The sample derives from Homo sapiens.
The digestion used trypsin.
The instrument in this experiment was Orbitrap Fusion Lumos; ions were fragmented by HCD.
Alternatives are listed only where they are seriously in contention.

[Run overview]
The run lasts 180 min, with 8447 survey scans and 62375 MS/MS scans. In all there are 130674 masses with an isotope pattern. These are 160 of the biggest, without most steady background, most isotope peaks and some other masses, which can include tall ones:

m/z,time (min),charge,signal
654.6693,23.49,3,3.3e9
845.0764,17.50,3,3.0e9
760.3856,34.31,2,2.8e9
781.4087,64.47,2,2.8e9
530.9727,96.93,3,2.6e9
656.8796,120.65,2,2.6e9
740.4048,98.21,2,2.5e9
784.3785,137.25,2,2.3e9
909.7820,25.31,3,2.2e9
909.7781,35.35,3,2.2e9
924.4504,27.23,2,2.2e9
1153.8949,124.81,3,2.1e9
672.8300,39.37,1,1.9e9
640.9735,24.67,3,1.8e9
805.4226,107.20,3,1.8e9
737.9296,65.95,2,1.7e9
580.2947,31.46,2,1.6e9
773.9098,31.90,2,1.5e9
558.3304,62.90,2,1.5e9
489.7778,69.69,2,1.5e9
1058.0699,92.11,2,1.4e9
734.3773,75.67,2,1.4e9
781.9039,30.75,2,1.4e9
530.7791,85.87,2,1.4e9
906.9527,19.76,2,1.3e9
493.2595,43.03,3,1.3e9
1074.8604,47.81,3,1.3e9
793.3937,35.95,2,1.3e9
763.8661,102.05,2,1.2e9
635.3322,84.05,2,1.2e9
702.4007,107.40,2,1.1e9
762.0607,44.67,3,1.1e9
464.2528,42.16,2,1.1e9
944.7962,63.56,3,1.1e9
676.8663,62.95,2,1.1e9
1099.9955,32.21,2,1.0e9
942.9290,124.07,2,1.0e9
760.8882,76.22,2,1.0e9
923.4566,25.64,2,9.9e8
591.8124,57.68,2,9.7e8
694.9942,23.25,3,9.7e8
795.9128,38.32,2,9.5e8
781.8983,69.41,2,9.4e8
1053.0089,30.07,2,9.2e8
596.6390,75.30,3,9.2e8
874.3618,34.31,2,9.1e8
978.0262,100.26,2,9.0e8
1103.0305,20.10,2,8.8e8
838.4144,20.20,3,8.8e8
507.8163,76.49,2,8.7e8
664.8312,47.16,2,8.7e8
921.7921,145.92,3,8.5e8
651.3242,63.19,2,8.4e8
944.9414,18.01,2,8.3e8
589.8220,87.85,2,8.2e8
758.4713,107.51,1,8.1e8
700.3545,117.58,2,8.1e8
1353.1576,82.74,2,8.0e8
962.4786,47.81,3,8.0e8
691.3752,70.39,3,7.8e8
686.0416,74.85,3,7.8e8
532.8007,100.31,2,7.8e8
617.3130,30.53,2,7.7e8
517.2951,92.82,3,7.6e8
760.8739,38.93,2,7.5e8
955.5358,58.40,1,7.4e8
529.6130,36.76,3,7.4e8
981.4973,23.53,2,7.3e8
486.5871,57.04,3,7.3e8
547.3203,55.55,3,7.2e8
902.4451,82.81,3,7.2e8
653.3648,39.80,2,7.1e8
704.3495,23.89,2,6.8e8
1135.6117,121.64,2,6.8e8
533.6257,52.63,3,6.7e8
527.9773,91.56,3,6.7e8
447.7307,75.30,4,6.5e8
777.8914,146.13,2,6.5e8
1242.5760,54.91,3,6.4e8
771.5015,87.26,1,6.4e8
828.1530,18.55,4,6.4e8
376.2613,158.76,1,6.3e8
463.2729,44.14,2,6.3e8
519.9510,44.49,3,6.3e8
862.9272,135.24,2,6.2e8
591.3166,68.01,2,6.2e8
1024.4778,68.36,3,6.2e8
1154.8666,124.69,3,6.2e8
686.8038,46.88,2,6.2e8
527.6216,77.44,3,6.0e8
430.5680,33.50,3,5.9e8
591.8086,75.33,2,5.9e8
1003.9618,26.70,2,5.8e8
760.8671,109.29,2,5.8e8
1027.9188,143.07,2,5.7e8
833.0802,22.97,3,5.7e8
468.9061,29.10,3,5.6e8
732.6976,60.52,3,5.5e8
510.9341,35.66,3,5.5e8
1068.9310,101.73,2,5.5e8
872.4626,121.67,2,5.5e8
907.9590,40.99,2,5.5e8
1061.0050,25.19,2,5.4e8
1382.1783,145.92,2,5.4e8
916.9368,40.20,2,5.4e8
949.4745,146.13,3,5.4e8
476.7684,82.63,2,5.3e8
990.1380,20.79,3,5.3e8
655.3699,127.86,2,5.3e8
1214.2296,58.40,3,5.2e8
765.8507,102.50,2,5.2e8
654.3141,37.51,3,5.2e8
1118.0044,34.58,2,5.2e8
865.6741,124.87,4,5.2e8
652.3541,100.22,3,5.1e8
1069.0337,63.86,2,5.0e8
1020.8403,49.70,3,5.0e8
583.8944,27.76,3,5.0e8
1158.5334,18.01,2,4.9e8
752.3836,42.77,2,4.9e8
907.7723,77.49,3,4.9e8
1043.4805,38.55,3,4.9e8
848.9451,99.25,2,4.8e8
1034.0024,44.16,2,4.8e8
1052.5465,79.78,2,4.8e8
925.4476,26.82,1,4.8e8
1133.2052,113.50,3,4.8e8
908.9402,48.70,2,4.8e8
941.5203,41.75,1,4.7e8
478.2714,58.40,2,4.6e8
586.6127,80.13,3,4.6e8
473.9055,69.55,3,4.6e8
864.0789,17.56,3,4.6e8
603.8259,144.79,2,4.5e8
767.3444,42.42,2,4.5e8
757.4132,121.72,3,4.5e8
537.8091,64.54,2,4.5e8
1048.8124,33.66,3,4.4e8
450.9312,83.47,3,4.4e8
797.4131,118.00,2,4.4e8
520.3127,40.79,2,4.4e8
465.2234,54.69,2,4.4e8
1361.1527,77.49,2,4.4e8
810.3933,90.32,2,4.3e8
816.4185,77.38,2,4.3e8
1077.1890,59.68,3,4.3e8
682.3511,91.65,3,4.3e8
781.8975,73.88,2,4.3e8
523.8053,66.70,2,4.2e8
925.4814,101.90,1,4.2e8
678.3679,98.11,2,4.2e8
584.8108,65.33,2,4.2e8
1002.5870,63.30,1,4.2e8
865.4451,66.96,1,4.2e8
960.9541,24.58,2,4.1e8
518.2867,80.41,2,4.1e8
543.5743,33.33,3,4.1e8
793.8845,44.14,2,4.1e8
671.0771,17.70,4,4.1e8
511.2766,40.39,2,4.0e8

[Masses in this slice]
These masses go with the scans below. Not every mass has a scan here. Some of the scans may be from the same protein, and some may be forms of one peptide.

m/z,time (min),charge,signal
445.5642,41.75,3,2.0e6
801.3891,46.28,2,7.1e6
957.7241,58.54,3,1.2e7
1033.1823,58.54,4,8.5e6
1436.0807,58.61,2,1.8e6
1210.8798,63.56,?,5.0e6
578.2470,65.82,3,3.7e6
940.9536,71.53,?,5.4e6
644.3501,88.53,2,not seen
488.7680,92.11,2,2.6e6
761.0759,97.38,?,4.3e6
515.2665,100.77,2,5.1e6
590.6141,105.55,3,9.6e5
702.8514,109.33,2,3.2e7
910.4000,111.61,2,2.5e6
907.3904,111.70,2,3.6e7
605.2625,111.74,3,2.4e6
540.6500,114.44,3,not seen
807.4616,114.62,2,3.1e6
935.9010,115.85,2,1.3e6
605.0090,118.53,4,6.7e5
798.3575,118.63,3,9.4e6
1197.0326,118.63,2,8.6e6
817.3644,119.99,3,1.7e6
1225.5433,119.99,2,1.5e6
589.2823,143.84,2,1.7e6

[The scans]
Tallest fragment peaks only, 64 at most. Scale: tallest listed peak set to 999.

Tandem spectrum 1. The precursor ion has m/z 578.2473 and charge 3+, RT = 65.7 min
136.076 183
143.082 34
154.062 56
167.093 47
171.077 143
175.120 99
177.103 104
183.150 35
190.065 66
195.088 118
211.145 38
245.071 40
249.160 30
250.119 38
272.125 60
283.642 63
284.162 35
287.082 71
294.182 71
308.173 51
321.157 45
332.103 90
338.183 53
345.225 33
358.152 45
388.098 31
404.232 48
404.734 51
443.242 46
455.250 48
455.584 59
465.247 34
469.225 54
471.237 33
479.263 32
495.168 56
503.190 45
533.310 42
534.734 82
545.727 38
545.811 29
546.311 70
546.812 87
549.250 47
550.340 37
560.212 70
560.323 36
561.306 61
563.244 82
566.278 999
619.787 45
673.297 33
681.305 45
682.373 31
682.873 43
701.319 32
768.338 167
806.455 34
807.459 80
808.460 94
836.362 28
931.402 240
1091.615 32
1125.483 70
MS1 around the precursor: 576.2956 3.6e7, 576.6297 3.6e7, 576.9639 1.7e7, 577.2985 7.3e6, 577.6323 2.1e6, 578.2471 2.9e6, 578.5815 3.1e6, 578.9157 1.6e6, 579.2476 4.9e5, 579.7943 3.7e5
Labelled peaks:
ion	m/z
imm(Y)	136.076
internal GH-CO	167.093
y_1	175.120
a_1	190.065
internal GH	195.088
y_4²⁺	283.642
internal LGH	308.173
y_2-NH3	321.157
b_2	332.103
y_2	338.183
internal GHY	358.152
y_3	469.225
internal YLGH	471.237
b_3	495.168
internal HYSD	503.190
y_8²⁺	534.734
y_4-NH3	549.250
y_9²⁺	563.244
y_4	566.278
y_10²⁺	619.787
y_5	681.305
y_11²⁺	701.319
y_6	768.338
y_7	931.402
y_9	1125.483
Rank 1: (cam)-C(cam)NYLGHYSDPMYR - 0.75

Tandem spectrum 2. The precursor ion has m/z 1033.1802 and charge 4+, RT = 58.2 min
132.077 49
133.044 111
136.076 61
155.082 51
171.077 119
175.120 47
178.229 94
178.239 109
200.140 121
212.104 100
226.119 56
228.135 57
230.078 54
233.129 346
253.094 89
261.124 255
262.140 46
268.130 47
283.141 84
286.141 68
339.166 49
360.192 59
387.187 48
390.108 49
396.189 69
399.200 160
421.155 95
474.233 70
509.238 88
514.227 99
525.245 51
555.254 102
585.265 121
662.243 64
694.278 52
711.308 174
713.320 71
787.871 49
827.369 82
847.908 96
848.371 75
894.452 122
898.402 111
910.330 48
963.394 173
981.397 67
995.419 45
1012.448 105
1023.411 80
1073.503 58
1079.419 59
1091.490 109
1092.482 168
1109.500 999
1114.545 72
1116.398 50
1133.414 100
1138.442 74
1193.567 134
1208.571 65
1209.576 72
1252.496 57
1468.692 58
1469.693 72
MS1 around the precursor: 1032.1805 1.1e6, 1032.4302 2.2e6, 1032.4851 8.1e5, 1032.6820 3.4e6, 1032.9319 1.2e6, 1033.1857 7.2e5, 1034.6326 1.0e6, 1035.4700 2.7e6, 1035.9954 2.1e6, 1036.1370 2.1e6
Labelled peaks:
ion	m/z
imm(C(cam))	133.044
imm(Y)	136.076
b_3-H2O	268.130
b_3	286.141
b_4	387.187
b_6	662.243
b_10-NH3	1116.398
b_10	1133.414
Rank 1: IGDTC(cam)DNNQDIDEDGHQNNLDNC(cam)PYVPNANQADHDK(+4) - 0.30

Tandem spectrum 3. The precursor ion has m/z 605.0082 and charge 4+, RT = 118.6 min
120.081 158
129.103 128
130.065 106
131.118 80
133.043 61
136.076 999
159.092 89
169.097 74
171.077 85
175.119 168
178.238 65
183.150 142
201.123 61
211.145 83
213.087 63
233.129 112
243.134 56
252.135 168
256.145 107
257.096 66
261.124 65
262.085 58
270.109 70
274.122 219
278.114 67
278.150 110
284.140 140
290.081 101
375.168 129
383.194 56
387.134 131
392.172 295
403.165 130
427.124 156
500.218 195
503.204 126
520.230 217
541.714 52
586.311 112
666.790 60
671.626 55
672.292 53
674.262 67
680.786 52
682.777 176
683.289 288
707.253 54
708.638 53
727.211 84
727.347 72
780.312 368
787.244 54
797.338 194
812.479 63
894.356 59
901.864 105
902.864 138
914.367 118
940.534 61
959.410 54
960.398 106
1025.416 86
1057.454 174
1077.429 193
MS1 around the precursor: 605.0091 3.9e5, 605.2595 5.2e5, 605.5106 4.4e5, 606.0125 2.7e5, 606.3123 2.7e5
Labelled peaks: none made
Rank 1: unassigned

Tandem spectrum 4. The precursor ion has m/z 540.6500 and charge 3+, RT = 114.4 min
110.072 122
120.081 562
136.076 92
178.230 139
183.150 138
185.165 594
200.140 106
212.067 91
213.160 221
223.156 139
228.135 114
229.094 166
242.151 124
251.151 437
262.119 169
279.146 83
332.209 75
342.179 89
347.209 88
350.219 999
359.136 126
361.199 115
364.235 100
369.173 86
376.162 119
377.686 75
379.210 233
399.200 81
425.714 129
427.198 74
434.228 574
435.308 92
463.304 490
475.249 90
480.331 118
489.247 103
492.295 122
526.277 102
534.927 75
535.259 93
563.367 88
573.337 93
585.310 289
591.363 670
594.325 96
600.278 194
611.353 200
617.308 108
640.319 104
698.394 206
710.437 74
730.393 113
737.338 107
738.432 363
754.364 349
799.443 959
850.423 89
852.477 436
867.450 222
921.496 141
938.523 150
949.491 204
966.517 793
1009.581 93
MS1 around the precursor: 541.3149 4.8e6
Labelled peaks:
ion	m/z
imm(F)	120.081
a_2	185.165
b_2	213.160
internal INGN	399.200
y_4	585.310
b_6-NH3	594.325
b_6	611.353
y_5	698.394
y_6	799.443
y_8	1009.581
Rank 1: LVINGNPITIFQER(+6) - 0.65

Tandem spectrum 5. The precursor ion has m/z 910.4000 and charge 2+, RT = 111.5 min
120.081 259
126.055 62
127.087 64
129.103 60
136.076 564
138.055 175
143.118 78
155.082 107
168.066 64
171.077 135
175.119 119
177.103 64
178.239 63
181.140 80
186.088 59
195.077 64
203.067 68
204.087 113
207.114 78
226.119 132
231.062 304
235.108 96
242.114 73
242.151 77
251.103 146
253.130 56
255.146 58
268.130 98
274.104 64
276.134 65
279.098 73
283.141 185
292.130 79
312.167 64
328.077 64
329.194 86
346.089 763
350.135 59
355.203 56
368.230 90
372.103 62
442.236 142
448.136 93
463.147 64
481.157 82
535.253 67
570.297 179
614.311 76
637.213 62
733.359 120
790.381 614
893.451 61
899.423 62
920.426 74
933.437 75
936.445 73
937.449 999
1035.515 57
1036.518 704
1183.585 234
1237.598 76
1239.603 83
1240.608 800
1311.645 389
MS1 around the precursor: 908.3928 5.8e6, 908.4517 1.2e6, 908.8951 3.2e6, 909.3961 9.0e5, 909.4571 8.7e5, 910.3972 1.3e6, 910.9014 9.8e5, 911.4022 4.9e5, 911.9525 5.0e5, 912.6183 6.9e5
Labelled peaks:
ion	m/z
imm(F)	120.081
imm(Y)	136.076
y_1	181.140
a_2	203.067
internal YA-CO	207.114
b_2	231.062
internal YA	235.108
internal DY-CO	251.103
internal AGF	276.134
internal DY	279.098
internal YQ	292.130
b_3-H2O	328.077
b_3	346.089
internal DYA	350.135
y_3	355.203
y_4	442.236
y_5	570.297
b_6	637.213
y_6	733.359
y_7	790.381
y_8-NH3	920.426
y_8	937.449
y_9	1036.518
y_10	1183.585
y_11	1240.608
y_12	1311.645
Rank 1: DDDYAGFVFGYQSSSR(+6) - 0.99

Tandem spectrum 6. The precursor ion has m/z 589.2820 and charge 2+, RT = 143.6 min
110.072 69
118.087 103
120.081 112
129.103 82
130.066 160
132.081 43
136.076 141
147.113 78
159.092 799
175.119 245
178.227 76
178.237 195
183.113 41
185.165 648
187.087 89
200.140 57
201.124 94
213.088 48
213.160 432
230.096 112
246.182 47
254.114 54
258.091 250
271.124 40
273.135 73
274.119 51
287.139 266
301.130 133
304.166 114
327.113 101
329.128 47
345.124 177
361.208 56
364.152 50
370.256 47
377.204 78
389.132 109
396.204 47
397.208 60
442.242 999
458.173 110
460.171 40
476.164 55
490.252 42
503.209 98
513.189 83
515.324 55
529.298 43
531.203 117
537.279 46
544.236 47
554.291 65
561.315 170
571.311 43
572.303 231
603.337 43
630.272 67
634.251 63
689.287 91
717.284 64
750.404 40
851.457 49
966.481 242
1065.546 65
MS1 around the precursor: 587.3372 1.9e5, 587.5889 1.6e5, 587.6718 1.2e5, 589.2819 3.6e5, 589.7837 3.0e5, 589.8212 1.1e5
Labelled peaks:
ion	m/z
y_1	118.087
imm(W)	159.092
a_2	185.165
b_2	213.160
y_2	304.166
internal PC(cam)S-H2O	327.113
internal PC(cam)S	345.124
internal MPC(cam)	389.132
internal MPC(cam)S	476.164
y_3	490.252
internal PC(cam)SW	531.203
internal PC(cam)SWW	717.284
Rank 1: VIMPC(cam)SWWV - 0.40

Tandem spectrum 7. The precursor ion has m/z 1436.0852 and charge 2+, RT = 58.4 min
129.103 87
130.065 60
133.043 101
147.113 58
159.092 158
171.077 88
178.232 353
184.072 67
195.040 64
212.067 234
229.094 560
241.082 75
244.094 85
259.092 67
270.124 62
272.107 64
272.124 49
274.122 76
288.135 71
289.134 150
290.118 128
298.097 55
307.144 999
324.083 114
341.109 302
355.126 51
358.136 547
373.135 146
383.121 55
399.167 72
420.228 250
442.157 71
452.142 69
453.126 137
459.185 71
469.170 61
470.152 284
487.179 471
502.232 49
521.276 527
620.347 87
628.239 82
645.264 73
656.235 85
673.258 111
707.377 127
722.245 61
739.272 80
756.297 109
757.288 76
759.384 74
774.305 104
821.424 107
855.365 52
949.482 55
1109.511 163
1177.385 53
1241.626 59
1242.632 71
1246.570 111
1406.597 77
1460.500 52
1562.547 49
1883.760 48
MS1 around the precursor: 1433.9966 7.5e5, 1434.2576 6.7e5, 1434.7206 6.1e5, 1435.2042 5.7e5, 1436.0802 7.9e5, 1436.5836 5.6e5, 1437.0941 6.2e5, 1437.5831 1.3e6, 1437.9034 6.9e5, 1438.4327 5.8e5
Labelled peaks:
ion	m/z
y_1-H2O	129.103
imm(C(cam))	133.043
y_1	147.113
imm(W)	159.092
b_2-NH3	212.067
b_2	229.094
internal EE-H2O	241.082
internal NE	244.094
internal EE	259.092
internal WT-H2O	270.124
internal IC(cam)	274.122
internal WT	288.135
y_2-H2O	289.134
y_2-NH3	290.118
internal C(cam)H	298.097
y_2	307.144
b_3-NH3	341.109
internal NEE-H2O	355.126
b_3	358.136
internal NEE	373.135
y_3	420.228
a_4	459.185
b_4-H2O	469.170
b_4-NH3	470.152
b_4	487.179
internal WTVD	502.232
y_4	521.276
y_5	620.347
a_5	645.264
b_5-NH3	656.235
b_5	673.258
y_6	707.377
b_6-H2O	756.297
b_6	774.305
y_7	821.424
b_7-H2O	855.365
y_8	949.482
y_9	1109.511
y_10	1246.570
y_11	1406.597
y_15	1883.760
Rank 1: NNEEWTVDSC(cam)TEC(cam)HC(cam)QNSVTIC(cam)K - 0.99

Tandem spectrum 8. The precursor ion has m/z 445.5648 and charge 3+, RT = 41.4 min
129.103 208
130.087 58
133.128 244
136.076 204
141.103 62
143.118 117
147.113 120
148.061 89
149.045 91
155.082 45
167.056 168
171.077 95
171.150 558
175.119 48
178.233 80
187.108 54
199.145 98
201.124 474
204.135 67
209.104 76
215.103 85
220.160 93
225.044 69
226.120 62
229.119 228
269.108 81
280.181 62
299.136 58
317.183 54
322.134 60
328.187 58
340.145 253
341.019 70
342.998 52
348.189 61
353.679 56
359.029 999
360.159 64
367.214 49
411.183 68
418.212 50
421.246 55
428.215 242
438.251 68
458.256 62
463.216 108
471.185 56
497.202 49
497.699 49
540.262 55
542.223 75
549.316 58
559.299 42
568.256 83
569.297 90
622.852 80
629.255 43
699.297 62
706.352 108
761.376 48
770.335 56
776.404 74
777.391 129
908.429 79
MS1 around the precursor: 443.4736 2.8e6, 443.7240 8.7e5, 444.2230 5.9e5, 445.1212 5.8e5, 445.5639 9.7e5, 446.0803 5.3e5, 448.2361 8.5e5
Labelled peaks:
ion	m/z
y_1	148.061
a_2	171.150
b_2	199.145
y_2	280.181
y_6²⁺	353.679
y_3	367.214
y_4	438.251
y_5	569.297
y_6	706.352
y_7	777.391
y_8	908.429
Rank 1: VVDLMAHMASK(+4)E - 0.99

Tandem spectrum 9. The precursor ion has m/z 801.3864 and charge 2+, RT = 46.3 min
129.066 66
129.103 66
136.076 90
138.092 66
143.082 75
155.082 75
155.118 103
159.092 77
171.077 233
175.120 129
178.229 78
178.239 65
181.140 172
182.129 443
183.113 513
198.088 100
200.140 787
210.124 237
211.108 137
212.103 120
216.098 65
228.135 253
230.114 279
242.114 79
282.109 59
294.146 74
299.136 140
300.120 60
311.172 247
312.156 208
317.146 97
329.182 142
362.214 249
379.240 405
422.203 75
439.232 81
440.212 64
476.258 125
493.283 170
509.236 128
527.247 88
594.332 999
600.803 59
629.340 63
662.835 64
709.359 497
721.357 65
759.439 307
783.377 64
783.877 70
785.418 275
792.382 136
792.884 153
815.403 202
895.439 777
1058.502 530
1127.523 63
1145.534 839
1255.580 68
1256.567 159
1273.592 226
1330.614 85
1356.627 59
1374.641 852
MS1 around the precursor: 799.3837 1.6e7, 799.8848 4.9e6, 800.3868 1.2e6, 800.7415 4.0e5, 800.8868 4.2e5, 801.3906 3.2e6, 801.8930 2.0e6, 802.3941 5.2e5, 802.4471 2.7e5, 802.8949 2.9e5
Labelled peaks:
ion	m/z
imm(Y)	136.076
imm(W)	159.092
y_1	181.140
internal QS-H2O	198.088
a_2	200.140
b_2-H2O	210.124
b_2-NH3	211.108
internal NP	212.103
internal QS	216.098
b_2	228.135
internal TQ	230.114
internal TQS-H2O	299.136
b_3-H2O	311.172
b_3-NH3	312.156
internal TQS	317.146
b_3	329.182
y_3-NH3	362.214
y_3	379.240
b_4-H2O	439.232
b_4-NH3	440.212
y_4-NH3	476.258
y_4	493.283
b_5-NH3	527.247
y_5	594.332
y_6	709.359
prec-H2O²⁺	792.382
prec-H2O²⁺+i	792.884
y_7	895.439
y_8	1058.502
y_9-H2O	1127.523
y_9	1145.534
y_10-H2O	1255.580
y_10-NH3	1256.567
y_10	1273.592
y_11-H2O	1356.627
y_11	1374.641
Rank 1: QVTQSYWDTNPTR(+6) - 0.99

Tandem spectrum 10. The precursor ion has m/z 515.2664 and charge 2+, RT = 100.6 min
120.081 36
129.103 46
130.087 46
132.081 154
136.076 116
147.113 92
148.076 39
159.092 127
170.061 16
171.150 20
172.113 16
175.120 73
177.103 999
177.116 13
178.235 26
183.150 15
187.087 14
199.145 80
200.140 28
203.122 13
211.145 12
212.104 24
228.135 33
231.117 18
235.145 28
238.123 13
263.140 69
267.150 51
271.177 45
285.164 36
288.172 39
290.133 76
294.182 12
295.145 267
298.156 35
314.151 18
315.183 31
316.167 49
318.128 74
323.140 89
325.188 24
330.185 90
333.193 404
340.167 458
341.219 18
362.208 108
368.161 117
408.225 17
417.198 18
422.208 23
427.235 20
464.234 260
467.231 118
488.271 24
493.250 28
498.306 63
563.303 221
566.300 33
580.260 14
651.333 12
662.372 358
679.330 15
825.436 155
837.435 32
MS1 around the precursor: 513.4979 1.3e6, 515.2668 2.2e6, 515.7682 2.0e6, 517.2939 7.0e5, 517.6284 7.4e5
Labelled peaks:
ion	m/z
imm(F)	120.081
y_1-H2O	129.103
y_1-NH3	130.087
imm(Y)	136.076
y_1	147.113
imm(W)	159.092
internal VV-CO	171.150
a_1	177.103
internal VV	199.145
internal VM-CO	203.122
internal VM	231.117
internal YV-CO	235.145
internal YV	263.140
internal MW-CO	290.133
y_2-H2O	315.183
y_2-NH3	316.167
internal MW	318.128
internal VVM	330.185
y_2	333.193
a_2	340.167
internal YVV	362.208
b_2	368.161
internal VMW	417.198
y_3	464.234
b_3	467.231
internal YVVM	493.250
y_4	563.303
b_4	566.300
y_5	662.372
b_5-H2O	679.330
y_6	825.436
Rank 1: (cam)-FYVVMWK - 0.85

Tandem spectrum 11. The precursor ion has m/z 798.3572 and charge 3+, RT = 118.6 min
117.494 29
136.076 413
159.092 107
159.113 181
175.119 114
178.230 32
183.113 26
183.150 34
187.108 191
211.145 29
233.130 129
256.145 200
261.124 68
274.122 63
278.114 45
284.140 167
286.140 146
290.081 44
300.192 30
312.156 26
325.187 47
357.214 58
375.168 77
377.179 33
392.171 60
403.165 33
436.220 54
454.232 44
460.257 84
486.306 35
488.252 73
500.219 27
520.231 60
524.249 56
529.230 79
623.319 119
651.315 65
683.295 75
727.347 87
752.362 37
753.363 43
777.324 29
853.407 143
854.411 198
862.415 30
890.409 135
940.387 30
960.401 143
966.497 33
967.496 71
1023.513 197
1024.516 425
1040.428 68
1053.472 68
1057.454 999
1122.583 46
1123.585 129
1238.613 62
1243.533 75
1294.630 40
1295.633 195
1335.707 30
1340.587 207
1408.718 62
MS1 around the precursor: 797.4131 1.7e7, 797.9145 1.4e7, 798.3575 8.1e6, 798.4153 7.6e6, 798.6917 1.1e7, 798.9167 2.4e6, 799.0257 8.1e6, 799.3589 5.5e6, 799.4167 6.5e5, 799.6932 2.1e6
Labelled peaks:
ion	m/z
imm(Y)	136.076
imm(W)	159.092
y_1	175.119
internal PL-CO	183.150
internal PL	211.145
internal YP-CO	233.130
internal PW-CO	256.145
internal YP	261.124
b_2	274.122
internal YN	278.114
internal PW	284.140
internal C(cam)E	290.081
internal PLGG	325.187
a_3	375.168
y_3	392.171
b_3	403.165
internal PLGGY	488.252
b_4	500.219
y_4	520.231
y_8²⁺	529.230
internal PLGGYY	651.315
y_5	683.295
b_7	727.347
a_8	862.415
b_8	890.409
y_7	960.401
y_8-NH3	1040.428
b_9	1053.472
y_8	1057.454
y_9	1243.533
y_10	1340.587
Rank 1: IC(cam)EPLGGYYPWPYNYQGC(cam)R - 0.99

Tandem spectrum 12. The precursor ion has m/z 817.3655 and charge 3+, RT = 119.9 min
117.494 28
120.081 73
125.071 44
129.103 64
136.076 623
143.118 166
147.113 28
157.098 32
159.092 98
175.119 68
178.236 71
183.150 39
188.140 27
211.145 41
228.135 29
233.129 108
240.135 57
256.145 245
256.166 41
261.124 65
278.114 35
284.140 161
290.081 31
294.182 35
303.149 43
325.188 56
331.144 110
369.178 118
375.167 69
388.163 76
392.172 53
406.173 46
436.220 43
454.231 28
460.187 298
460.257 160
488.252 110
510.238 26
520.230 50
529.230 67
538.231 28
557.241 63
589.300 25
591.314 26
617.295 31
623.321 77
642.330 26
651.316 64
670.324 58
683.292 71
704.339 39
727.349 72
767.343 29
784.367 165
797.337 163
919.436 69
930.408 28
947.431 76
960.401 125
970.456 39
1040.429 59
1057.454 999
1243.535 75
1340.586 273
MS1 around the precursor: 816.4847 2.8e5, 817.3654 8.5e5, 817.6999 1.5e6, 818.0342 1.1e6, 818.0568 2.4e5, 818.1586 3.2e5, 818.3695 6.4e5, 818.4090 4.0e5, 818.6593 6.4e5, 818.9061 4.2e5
Against scan 11, this peptide measures about 57.02 Da heavier. Recurring here: that scan's y_3, y_4, y_5, y_7, y_8, y_8²⁺, y_9 and y_10. Moved by the same mass: that scan's b_2 to 331.144, b_3 to 460.187, b_4 to 557.241, b_7 to 784.367, b_8 to 947.431.
Labelled peaks:
ion	m/z
imm(Y)	136.076
a_1	143.118
imm(W)	159.092
y_1	175.119
internal PL-CO	183.150
internal PL	211.145
internal LGG	228.135
internal YP-CO	233.129
internal PW-CO	256.145
internal YP	261.124
internal YN	278.114
internal PW	284.140
internal C(cam)E	290.081
a_2	303.149
internal PLGG	325.188
b_2	331.144
internal PYN	375.167
y_3	392.172
internal NYQ	406.173
b_3	460.187
internal PLGGY	488.252
y_4	520.230
y_8²⁺	529.230
internal PYNY	538.231
b_4	557.241
a_5	642.330
internal PLGGYY	651.316
b_5	670.324
y_5	683.292
b_6	727.349
b_7	784.367
y_6	797.337
a_8	919.436
b_8	947.431
y_7	960.401
y_8-NH3	1040.429
y_8	1057.454
y_9	1243.535
y_10	1340.586
Rank 1: (cam)-IC(cam)EPLGGYYPWPYNYQGC(cam)R - 0.90

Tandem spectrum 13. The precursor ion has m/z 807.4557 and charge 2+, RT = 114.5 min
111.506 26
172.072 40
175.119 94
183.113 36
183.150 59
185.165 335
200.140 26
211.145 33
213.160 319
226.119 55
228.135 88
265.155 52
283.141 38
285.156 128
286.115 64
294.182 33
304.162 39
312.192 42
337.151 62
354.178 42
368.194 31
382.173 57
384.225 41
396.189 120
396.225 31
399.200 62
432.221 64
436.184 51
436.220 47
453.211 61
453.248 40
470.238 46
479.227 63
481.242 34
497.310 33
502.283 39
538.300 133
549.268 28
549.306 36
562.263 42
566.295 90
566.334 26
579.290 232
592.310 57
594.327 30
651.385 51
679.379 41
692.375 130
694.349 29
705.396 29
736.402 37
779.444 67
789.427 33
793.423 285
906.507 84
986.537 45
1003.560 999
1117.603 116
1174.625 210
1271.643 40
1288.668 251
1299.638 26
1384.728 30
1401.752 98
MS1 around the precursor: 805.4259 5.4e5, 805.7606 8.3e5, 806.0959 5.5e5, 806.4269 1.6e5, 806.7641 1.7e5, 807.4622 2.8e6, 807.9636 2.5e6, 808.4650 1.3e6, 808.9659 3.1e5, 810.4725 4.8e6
Labelled peaks:
ion	m/z
internal NG	172.072
y_1	175.119
internal PI-CO	183.150
a_2	185.165
internal IN-CO	200.140
internal PI	211.145
b_2	213.160
internal IN	228.135
internal ING	285.156
internal NGN	286.115
internal PIT-H2O	294.182
y_2	304.162
internal PIT	312.192
internal VING	384.225
internal INGN	399.200
y_3	432.221
b_5	497.310
y_8²⁺	502.283
y_4-NH3	562.263
y_4	579.290
b_6-NH3	594.327
y_5	692.375
y_6	793.423
y_7	906.507
y_8-NH3	986.537
y_8	1003.560
y_9	1117.603
y_10	1174.625
y_11-NH3	1271.643
y_11	1288.668
y_12-NH3	1384.728
y_12	1401.752
Rank 1: LVINGNPITIFQER - 0.99

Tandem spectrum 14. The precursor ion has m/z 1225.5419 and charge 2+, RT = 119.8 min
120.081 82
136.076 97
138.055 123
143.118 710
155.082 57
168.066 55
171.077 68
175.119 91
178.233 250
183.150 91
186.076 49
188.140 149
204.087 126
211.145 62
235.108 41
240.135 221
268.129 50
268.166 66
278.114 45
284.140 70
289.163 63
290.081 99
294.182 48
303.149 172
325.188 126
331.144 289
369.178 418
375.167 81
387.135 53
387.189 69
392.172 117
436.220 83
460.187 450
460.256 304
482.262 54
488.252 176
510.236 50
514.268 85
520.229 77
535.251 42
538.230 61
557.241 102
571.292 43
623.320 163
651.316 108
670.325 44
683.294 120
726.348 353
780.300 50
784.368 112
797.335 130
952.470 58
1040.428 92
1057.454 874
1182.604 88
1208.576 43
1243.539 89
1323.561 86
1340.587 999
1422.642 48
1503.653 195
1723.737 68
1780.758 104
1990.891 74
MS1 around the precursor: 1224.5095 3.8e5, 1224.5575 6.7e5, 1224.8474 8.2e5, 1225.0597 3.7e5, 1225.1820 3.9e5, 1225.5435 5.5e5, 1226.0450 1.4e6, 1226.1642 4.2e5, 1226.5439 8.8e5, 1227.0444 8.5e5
The same neutral mass as scan 12, in a different charge state and at about the same time. Shared peaks include scan 12's y_1, y_3, y_4, y_5, y_6, y_8, y_9 and y_10.
Labelled peaks:
ion	m/z
imm(Y)	136.076
a_1	143.118
y_1	175.119
internal PL-CO	183.150
internal PL	211.145
internal PLG	268.166
internal YN	278.114
internal PW	284.140
internal C(cam)E	290.081
a_2	303.149
internal PLGG	325.188
b_2	331.144
internal PYN	375.167
internal C(cam)EP	387.135
y_3	392.172
b_3	460.187
internal PLGGY	488.252
y_4	520.229
internal PYNY	538.230
b_4	557.241
internal PLGGYY	651.316
b_5	670.325
y_5	683.294
b_7	784.368
y_6	797.335
y_8-NH3	1040.428
y_8	1057.454
y_9	1243.539
y_10-NH3	1323.561
y_10	1340.587
y_11	1503.653
y_13	1723.737
y_14	1780.758
y_16	1990.891
Rank 1: (cam)-IC(cam)EPLGGYYPWPYNYQGC(cam)R - 0.90

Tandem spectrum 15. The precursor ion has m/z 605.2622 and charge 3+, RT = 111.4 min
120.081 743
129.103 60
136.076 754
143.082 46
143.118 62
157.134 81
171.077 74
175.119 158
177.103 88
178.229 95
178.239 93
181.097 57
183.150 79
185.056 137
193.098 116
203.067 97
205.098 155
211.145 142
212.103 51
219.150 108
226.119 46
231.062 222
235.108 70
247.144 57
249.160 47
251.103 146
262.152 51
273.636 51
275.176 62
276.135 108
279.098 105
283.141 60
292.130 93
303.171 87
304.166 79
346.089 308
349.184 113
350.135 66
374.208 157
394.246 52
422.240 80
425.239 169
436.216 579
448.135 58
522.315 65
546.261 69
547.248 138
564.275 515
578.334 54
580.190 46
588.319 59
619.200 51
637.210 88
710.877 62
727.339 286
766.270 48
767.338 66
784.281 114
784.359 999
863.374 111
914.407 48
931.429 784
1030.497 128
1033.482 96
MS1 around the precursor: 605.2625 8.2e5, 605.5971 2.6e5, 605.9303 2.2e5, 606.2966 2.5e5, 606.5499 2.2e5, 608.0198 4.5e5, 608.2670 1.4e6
Compared with scan 5, the neutral mass is about 6.02 Da lighter. Shared peaks include that scan's b_2, b_3 and b_6. Moved by the same mass: scan 5's y_1 to 175.119, y_3 to 349.184, y_4 to 436.216, y_5 to 564.275, y_6 to 727.339.
Labelled peaks:
ion	m/z
imm(F)	120.081
imm(Y)	136.076
y_1	175.119
internal GF-CO	177.103
a_2	203.067
internal GF	205.098
internal FV-CO	219.150
b_2	231.062
internal YA	235.108
internal FV	247.144
internal DY-CO	251.103
y_2	262.152
y_5-H2O²⁺	273.636
internal AGF	276.135
internal DY	279.098
internal YQ	292.130
internal GFV	304.166
b_3	346.089
y_3	349.184
internal DYA	350.135
y_4	436.216
y_5-H2O	546.261
y_5-NH3	547.248
y_5	564.275
b_5	580.190
b_6-H2O	619.200
b_6	637.210
y_6	727.339
b_7-H2O	766.270
y_7-NH3	767.338
b_7	784.281
y_7	784.359
y_8-NH3	914.407
y_8	931.429
y_9	1030.497
Rank 1: DDDYAGFVFGYQSSSR - 0.99

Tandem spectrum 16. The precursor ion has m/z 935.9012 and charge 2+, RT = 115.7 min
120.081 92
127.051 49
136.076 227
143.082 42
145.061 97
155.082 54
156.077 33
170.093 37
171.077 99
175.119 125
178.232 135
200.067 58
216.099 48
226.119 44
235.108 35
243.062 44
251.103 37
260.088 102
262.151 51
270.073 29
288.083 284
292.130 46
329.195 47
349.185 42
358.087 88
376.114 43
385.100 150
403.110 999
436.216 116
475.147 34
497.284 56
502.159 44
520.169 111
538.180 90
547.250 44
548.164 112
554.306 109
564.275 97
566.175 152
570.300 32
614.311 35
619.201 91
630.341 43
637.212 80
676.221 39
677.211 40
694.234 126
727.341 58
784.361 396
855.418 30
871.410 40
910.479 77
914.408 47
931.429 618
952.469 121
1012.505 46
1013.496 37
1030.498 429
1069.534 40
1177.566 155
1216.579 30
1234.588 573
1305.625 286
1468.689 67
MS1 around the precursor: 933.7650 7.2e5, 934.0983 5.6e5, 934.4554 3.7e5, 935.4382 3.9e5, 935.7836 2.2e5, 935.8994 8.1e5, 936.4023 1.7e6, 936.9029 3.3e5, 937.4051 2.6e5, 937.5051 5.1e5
Labelled peaks:
ion	m/z
imm(F)	120.081
imm(Y)	136.076
a_1	145.061
y_1	175.119
internal QS	216.099
internal YA	235.108
a_2	260.088
y_2	262.151
b_2-H2O	270.073
b_2	288.083
internal YQ	292.130
y_3	349.185
b_3-H2O	385.100
b_3	403.110
y_4	436.216
a_4	538.180
y_5-NH3	547.250
b_4-H2O	548.164
y_5	564.275
b_4	566.175
b_5-H2O	619.201
b_5	637.212
b_6-H2O	676.221
b_6	694.234
y_6	727.341
y_7	784.361
y_8-NH3	914.408
y_8	931.429
y_9	1030.498
y_10	1177.566
y_11-H2O	1216.579
y_11	1234.588
y_12	1305.625
y_13	1468.689
Rank 1: (cam)-DDDYAGFVFGYQSSSR - 0.40; or DD(cam)DYAGFVFGYQSSSR - 0.15; or D(cam)DDYAGFVFGYQSSSR - 0.15

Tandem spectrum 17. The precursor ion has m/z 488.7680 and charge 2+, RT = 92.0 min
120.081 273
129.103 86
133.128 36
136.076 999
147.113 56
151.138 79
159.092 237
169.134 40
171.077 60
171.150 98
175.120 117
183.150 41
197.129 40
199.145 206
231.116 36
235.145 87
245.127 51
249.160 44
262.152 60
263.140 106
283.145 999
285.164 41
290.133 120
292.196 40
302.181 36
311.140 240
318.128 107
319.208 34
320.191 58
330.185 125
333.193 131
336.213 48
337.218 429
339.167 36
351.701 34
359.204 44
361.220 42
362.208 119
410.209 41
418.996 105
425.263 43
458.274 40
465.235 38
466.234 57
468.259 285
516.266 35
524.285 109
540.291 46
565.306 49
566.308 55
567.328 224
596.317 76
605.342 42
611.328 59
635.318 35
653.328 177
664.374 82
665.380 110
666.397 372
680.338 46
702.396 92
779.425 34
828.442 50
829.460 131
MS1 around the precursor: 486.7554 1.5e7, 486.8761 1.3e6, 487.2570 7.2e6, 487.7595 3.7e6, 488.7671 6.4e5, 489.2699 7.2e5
Labelled peaks:
ion	m/z
imm(F)	120.081
y_1-H2O	133.128
imm(Y)	136.076
y_1	151.138
imm(W)	159.092
internal VV-CO	171.150
internal VV	199.145
internal VM	231.116
internal YV-CO	235.145
internal YV	263.140
a_2	283.145
internal MW-CO	290.133
b_2	311.140
internal MW	318.128
y_2-H2O	319.208
y_2-NH3	320.191
internal VVM	330.185
y_2	337.218
internal YVV	362.208
b_3	410.209
y_3	468.259
internal VVMW	516.266
y_4	567.328
y_5	666.397
y_6	829.460
Rank 1: FYVVMWK(+4) - 0.99

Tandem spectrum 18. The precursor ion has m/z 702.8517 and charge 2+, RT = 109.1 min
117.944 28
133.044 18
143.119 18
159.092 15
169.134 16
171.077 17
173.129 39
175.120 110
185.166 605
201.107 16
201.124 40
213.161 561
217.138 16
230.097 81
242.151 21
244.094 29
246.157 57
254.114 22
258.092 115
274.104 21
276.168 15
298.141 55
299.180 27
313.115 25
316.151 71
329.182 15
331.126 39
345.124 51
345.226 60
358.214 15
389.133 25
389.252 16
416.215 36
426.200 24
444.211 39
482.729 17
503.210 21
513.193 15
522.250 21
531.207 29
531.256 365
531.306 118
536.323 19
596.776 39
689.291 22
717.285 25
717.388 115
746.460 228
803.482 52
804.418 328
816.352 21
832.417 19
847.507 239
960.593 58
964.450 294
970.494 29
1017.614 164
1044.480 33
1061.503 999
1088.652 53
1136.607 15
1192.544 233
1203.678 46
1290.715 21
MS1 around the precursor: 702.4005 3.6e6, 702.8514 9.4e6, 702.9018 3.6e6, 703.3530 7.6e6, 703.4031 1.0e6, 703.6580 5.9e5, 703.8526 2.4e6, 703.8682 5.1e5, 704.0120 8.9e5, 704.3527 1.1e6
Labelled peaks:
ion	m/z
imm(C(cam))	133.044
imm(W)	159.092
y_1	175.120
a_2	185.166
b_2	213.161
internal PC(cam)-CO	230.097
y_2	246.157
internal PC(cam)	258.092
internal PC(cam)S	345.124
y_3	345.226
internal MPC(cam)	389.133
y_7²⁺	482.729
y_8-H2O²⁺	522.250
internal PC(cam)SW	531.207
y_8²⁺	531.256
y_4	531.306
y_9²⁺	596.776
internal PC(cam)SWW	717.285
y_5	717.388
y_6	804.418
internal PC(cam)SWWV	816.352
y_7	964.450
y_8-NH3	1044.480
y_8	1061.503
y_9	1192.544
Rank 1: VIMPC(cam)SWWVAR - 0.99

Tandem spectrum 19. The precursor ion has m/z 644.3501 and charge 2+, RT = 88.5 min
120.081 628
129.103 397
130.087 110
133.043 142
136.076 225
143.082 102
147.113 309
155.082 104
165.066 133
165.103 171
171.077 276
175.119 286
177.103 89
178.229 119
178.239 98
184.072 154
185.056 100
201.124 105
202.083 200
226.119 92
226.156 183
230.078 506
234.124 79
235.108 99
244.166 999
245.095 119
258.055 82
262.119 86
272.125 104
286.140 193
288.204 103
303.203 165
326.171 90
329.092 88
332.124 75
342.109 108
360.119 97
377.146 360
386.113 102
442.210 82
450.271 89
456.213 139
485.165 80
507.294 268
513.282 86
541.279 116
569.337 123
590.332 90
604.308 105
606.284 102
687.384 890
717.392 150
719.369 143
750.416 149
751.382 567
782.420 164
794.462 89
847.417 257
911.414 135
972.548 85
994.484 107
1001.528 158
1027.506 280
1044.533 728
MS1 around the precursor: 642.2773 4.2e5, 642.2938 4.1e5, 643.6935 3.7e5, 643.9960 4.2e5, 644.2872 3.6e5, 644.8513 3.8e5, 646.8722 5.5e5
Labelled peaks: none made
Rank 1: no confident match

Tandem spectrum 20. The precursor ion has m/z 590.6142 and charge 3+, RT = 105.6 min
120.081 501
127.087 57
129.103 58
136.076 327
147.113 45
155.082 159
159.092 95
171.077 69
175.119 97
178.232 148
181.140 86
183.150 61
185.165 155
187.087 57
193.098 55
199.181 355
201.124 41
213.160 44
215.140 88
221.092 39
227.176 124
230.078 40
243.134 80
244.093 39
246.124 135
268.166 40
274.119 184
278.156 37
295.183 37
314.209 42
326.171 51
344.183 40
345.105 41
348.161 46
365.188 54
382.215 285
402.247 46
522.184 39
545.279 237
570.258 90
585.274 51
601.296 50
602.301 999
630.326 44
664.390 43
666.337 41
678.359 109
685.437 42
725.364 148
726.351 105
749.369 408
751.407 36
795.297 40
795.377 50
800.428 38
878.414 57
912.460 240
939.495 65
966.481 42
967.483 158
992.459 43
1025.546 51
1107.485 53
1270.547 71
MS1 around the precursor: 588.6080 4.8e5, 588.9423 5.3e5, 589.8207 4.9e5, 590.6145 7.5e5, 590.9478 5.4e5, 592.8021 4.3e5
Labelled peaks:
ion	m/z
imm(F)	120.081
imm(Y)	136.076
imm(W)	159.092
y_1	181.140
internal GY-CO	193.098
a_2	199.181
internal IS	201.124
internal GY	221.092
b_2	227.176
internal DN	230.078
internal NE	244.093
internal SW-CO	246.124
internal SW	274.119
y_2-NH3	278.156
y_2	295.183
b_3	314.209
y_3-NH3	365.188
y_3	382.215
internal YDNE	522.184
y_4	545.279
y_5-NH3	585.274
y_5	602.301
y_6	749.369
y_7	878.414
y_8	992.459
y_9	1107.485
y_10	1270.547
Rank 1: LISWYDNEFGYSNR(+6) - 0.99

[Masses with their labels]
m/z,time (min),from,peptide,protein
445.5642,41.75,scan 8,VVDLMAHMASK(+4)E,GAPDH
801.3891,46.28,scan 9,QVTQSYWDTNPTR(+6),THBS1
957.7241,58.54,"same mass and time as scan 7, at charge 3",NNEEWTVDSC(cam)TEC(cam)HC(cam)QNSVTIC(cam)K,THBS1
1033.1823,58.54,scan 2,IGDTC(cam)DNNQDIDEDGHQNNLDNC(cam)PYVPNANQADHDK(+4) (only a guess),"THBS1, if the peptide is right"
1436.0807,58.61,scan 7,NNEEWTVDSC(cam)TEC(cam)HC(cam)QNSVTIC(cam)K,THBS1
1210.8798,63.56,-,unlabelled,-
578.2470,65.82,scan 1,(cam)-C(cam)NYLGHYSDPMYR (uncertain),"THBS1, if the peptide is right"
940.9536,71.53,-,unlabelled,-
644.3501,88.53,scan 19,unlabelled,-
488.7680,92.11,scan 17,FYVVMWK(+4),THBS1 (or a close relative)
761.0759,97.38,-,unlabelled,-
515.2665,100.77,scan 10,(cam)-FYVVMWK,THBS1 (or a close relative)
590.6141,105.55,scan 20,LISWYDNEFGYSNR(+6),GAPDH
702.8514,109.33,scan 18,VIMPC(cam)SWWVAR,CNMD
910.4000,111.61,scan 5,DDDYAGFVFGYQSSSR(+6),THBS1 (or a close relative)
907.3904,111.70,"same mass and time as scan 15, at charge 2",DDDYAGFVFGYQSSSR,THBS1 (or a close relative)
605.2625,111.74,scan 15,DDDYAGFVFGYQSSSR,THBS1 (or a close relative)
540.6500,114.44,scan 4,LVINGNPITIFQER(+6) (uncertain),"GAPDH, if the peptide is right"
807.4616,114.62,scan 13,LVINGNPITIFQER,GAPDH
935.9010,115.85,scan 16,(cam)-DDDYAGFVFGYQSSSR (only a guess),"THBS1 (or a close relative), if the peptide is right"
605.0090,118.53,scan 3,unlabelled,-
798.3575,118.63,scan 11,IC(cam)EPLGGYYPWPYNYQGC(cam)R,CNMD
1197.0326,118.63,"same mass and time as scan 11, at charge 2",IC(cam)EPLGGYYPWPYNYQGC(cam)R,CNMD
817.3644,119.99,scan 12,(cam)-IC(cam)EPLGGYYPWPYNYQGC(cam)R,CNMD
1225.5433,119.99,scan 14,(cam)-IC(cam)EPLGGYYPWPYNYQGC(cam)R,CNMD
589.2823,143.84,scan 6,VIMPC(cam)SWWV (only a guess),"CNMD, if the peptide is right"

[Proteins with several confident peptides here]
- Scans 5, 7, 9, 10, 15 and 17: 4 peptides of Thrombospondin-1 (THBS1, P07996). These scans cover residues 327-349 and 1019-1054 of its 1170 residues. 2 of the peptides could also come from a close relative. Scans 1, 2 and 16 may belong here too.
- Scans 8, 13 and 20: 3 peptides of Glyceraldehyde-3-phosphate dehydrogenase (GAPDH, P04406). These scans cover residues 67-80 and 310-335 of its 335 residues. Scan 4 may belong here too.
- Scans 11, 12, 14 and 18: 2 peptides of Leukocyte cell-derived chemotaxin 1 (CNMD, O75829). These scans cover residues 296-314 and 319-329 of its 334 residues. Scan 6 may belong here too.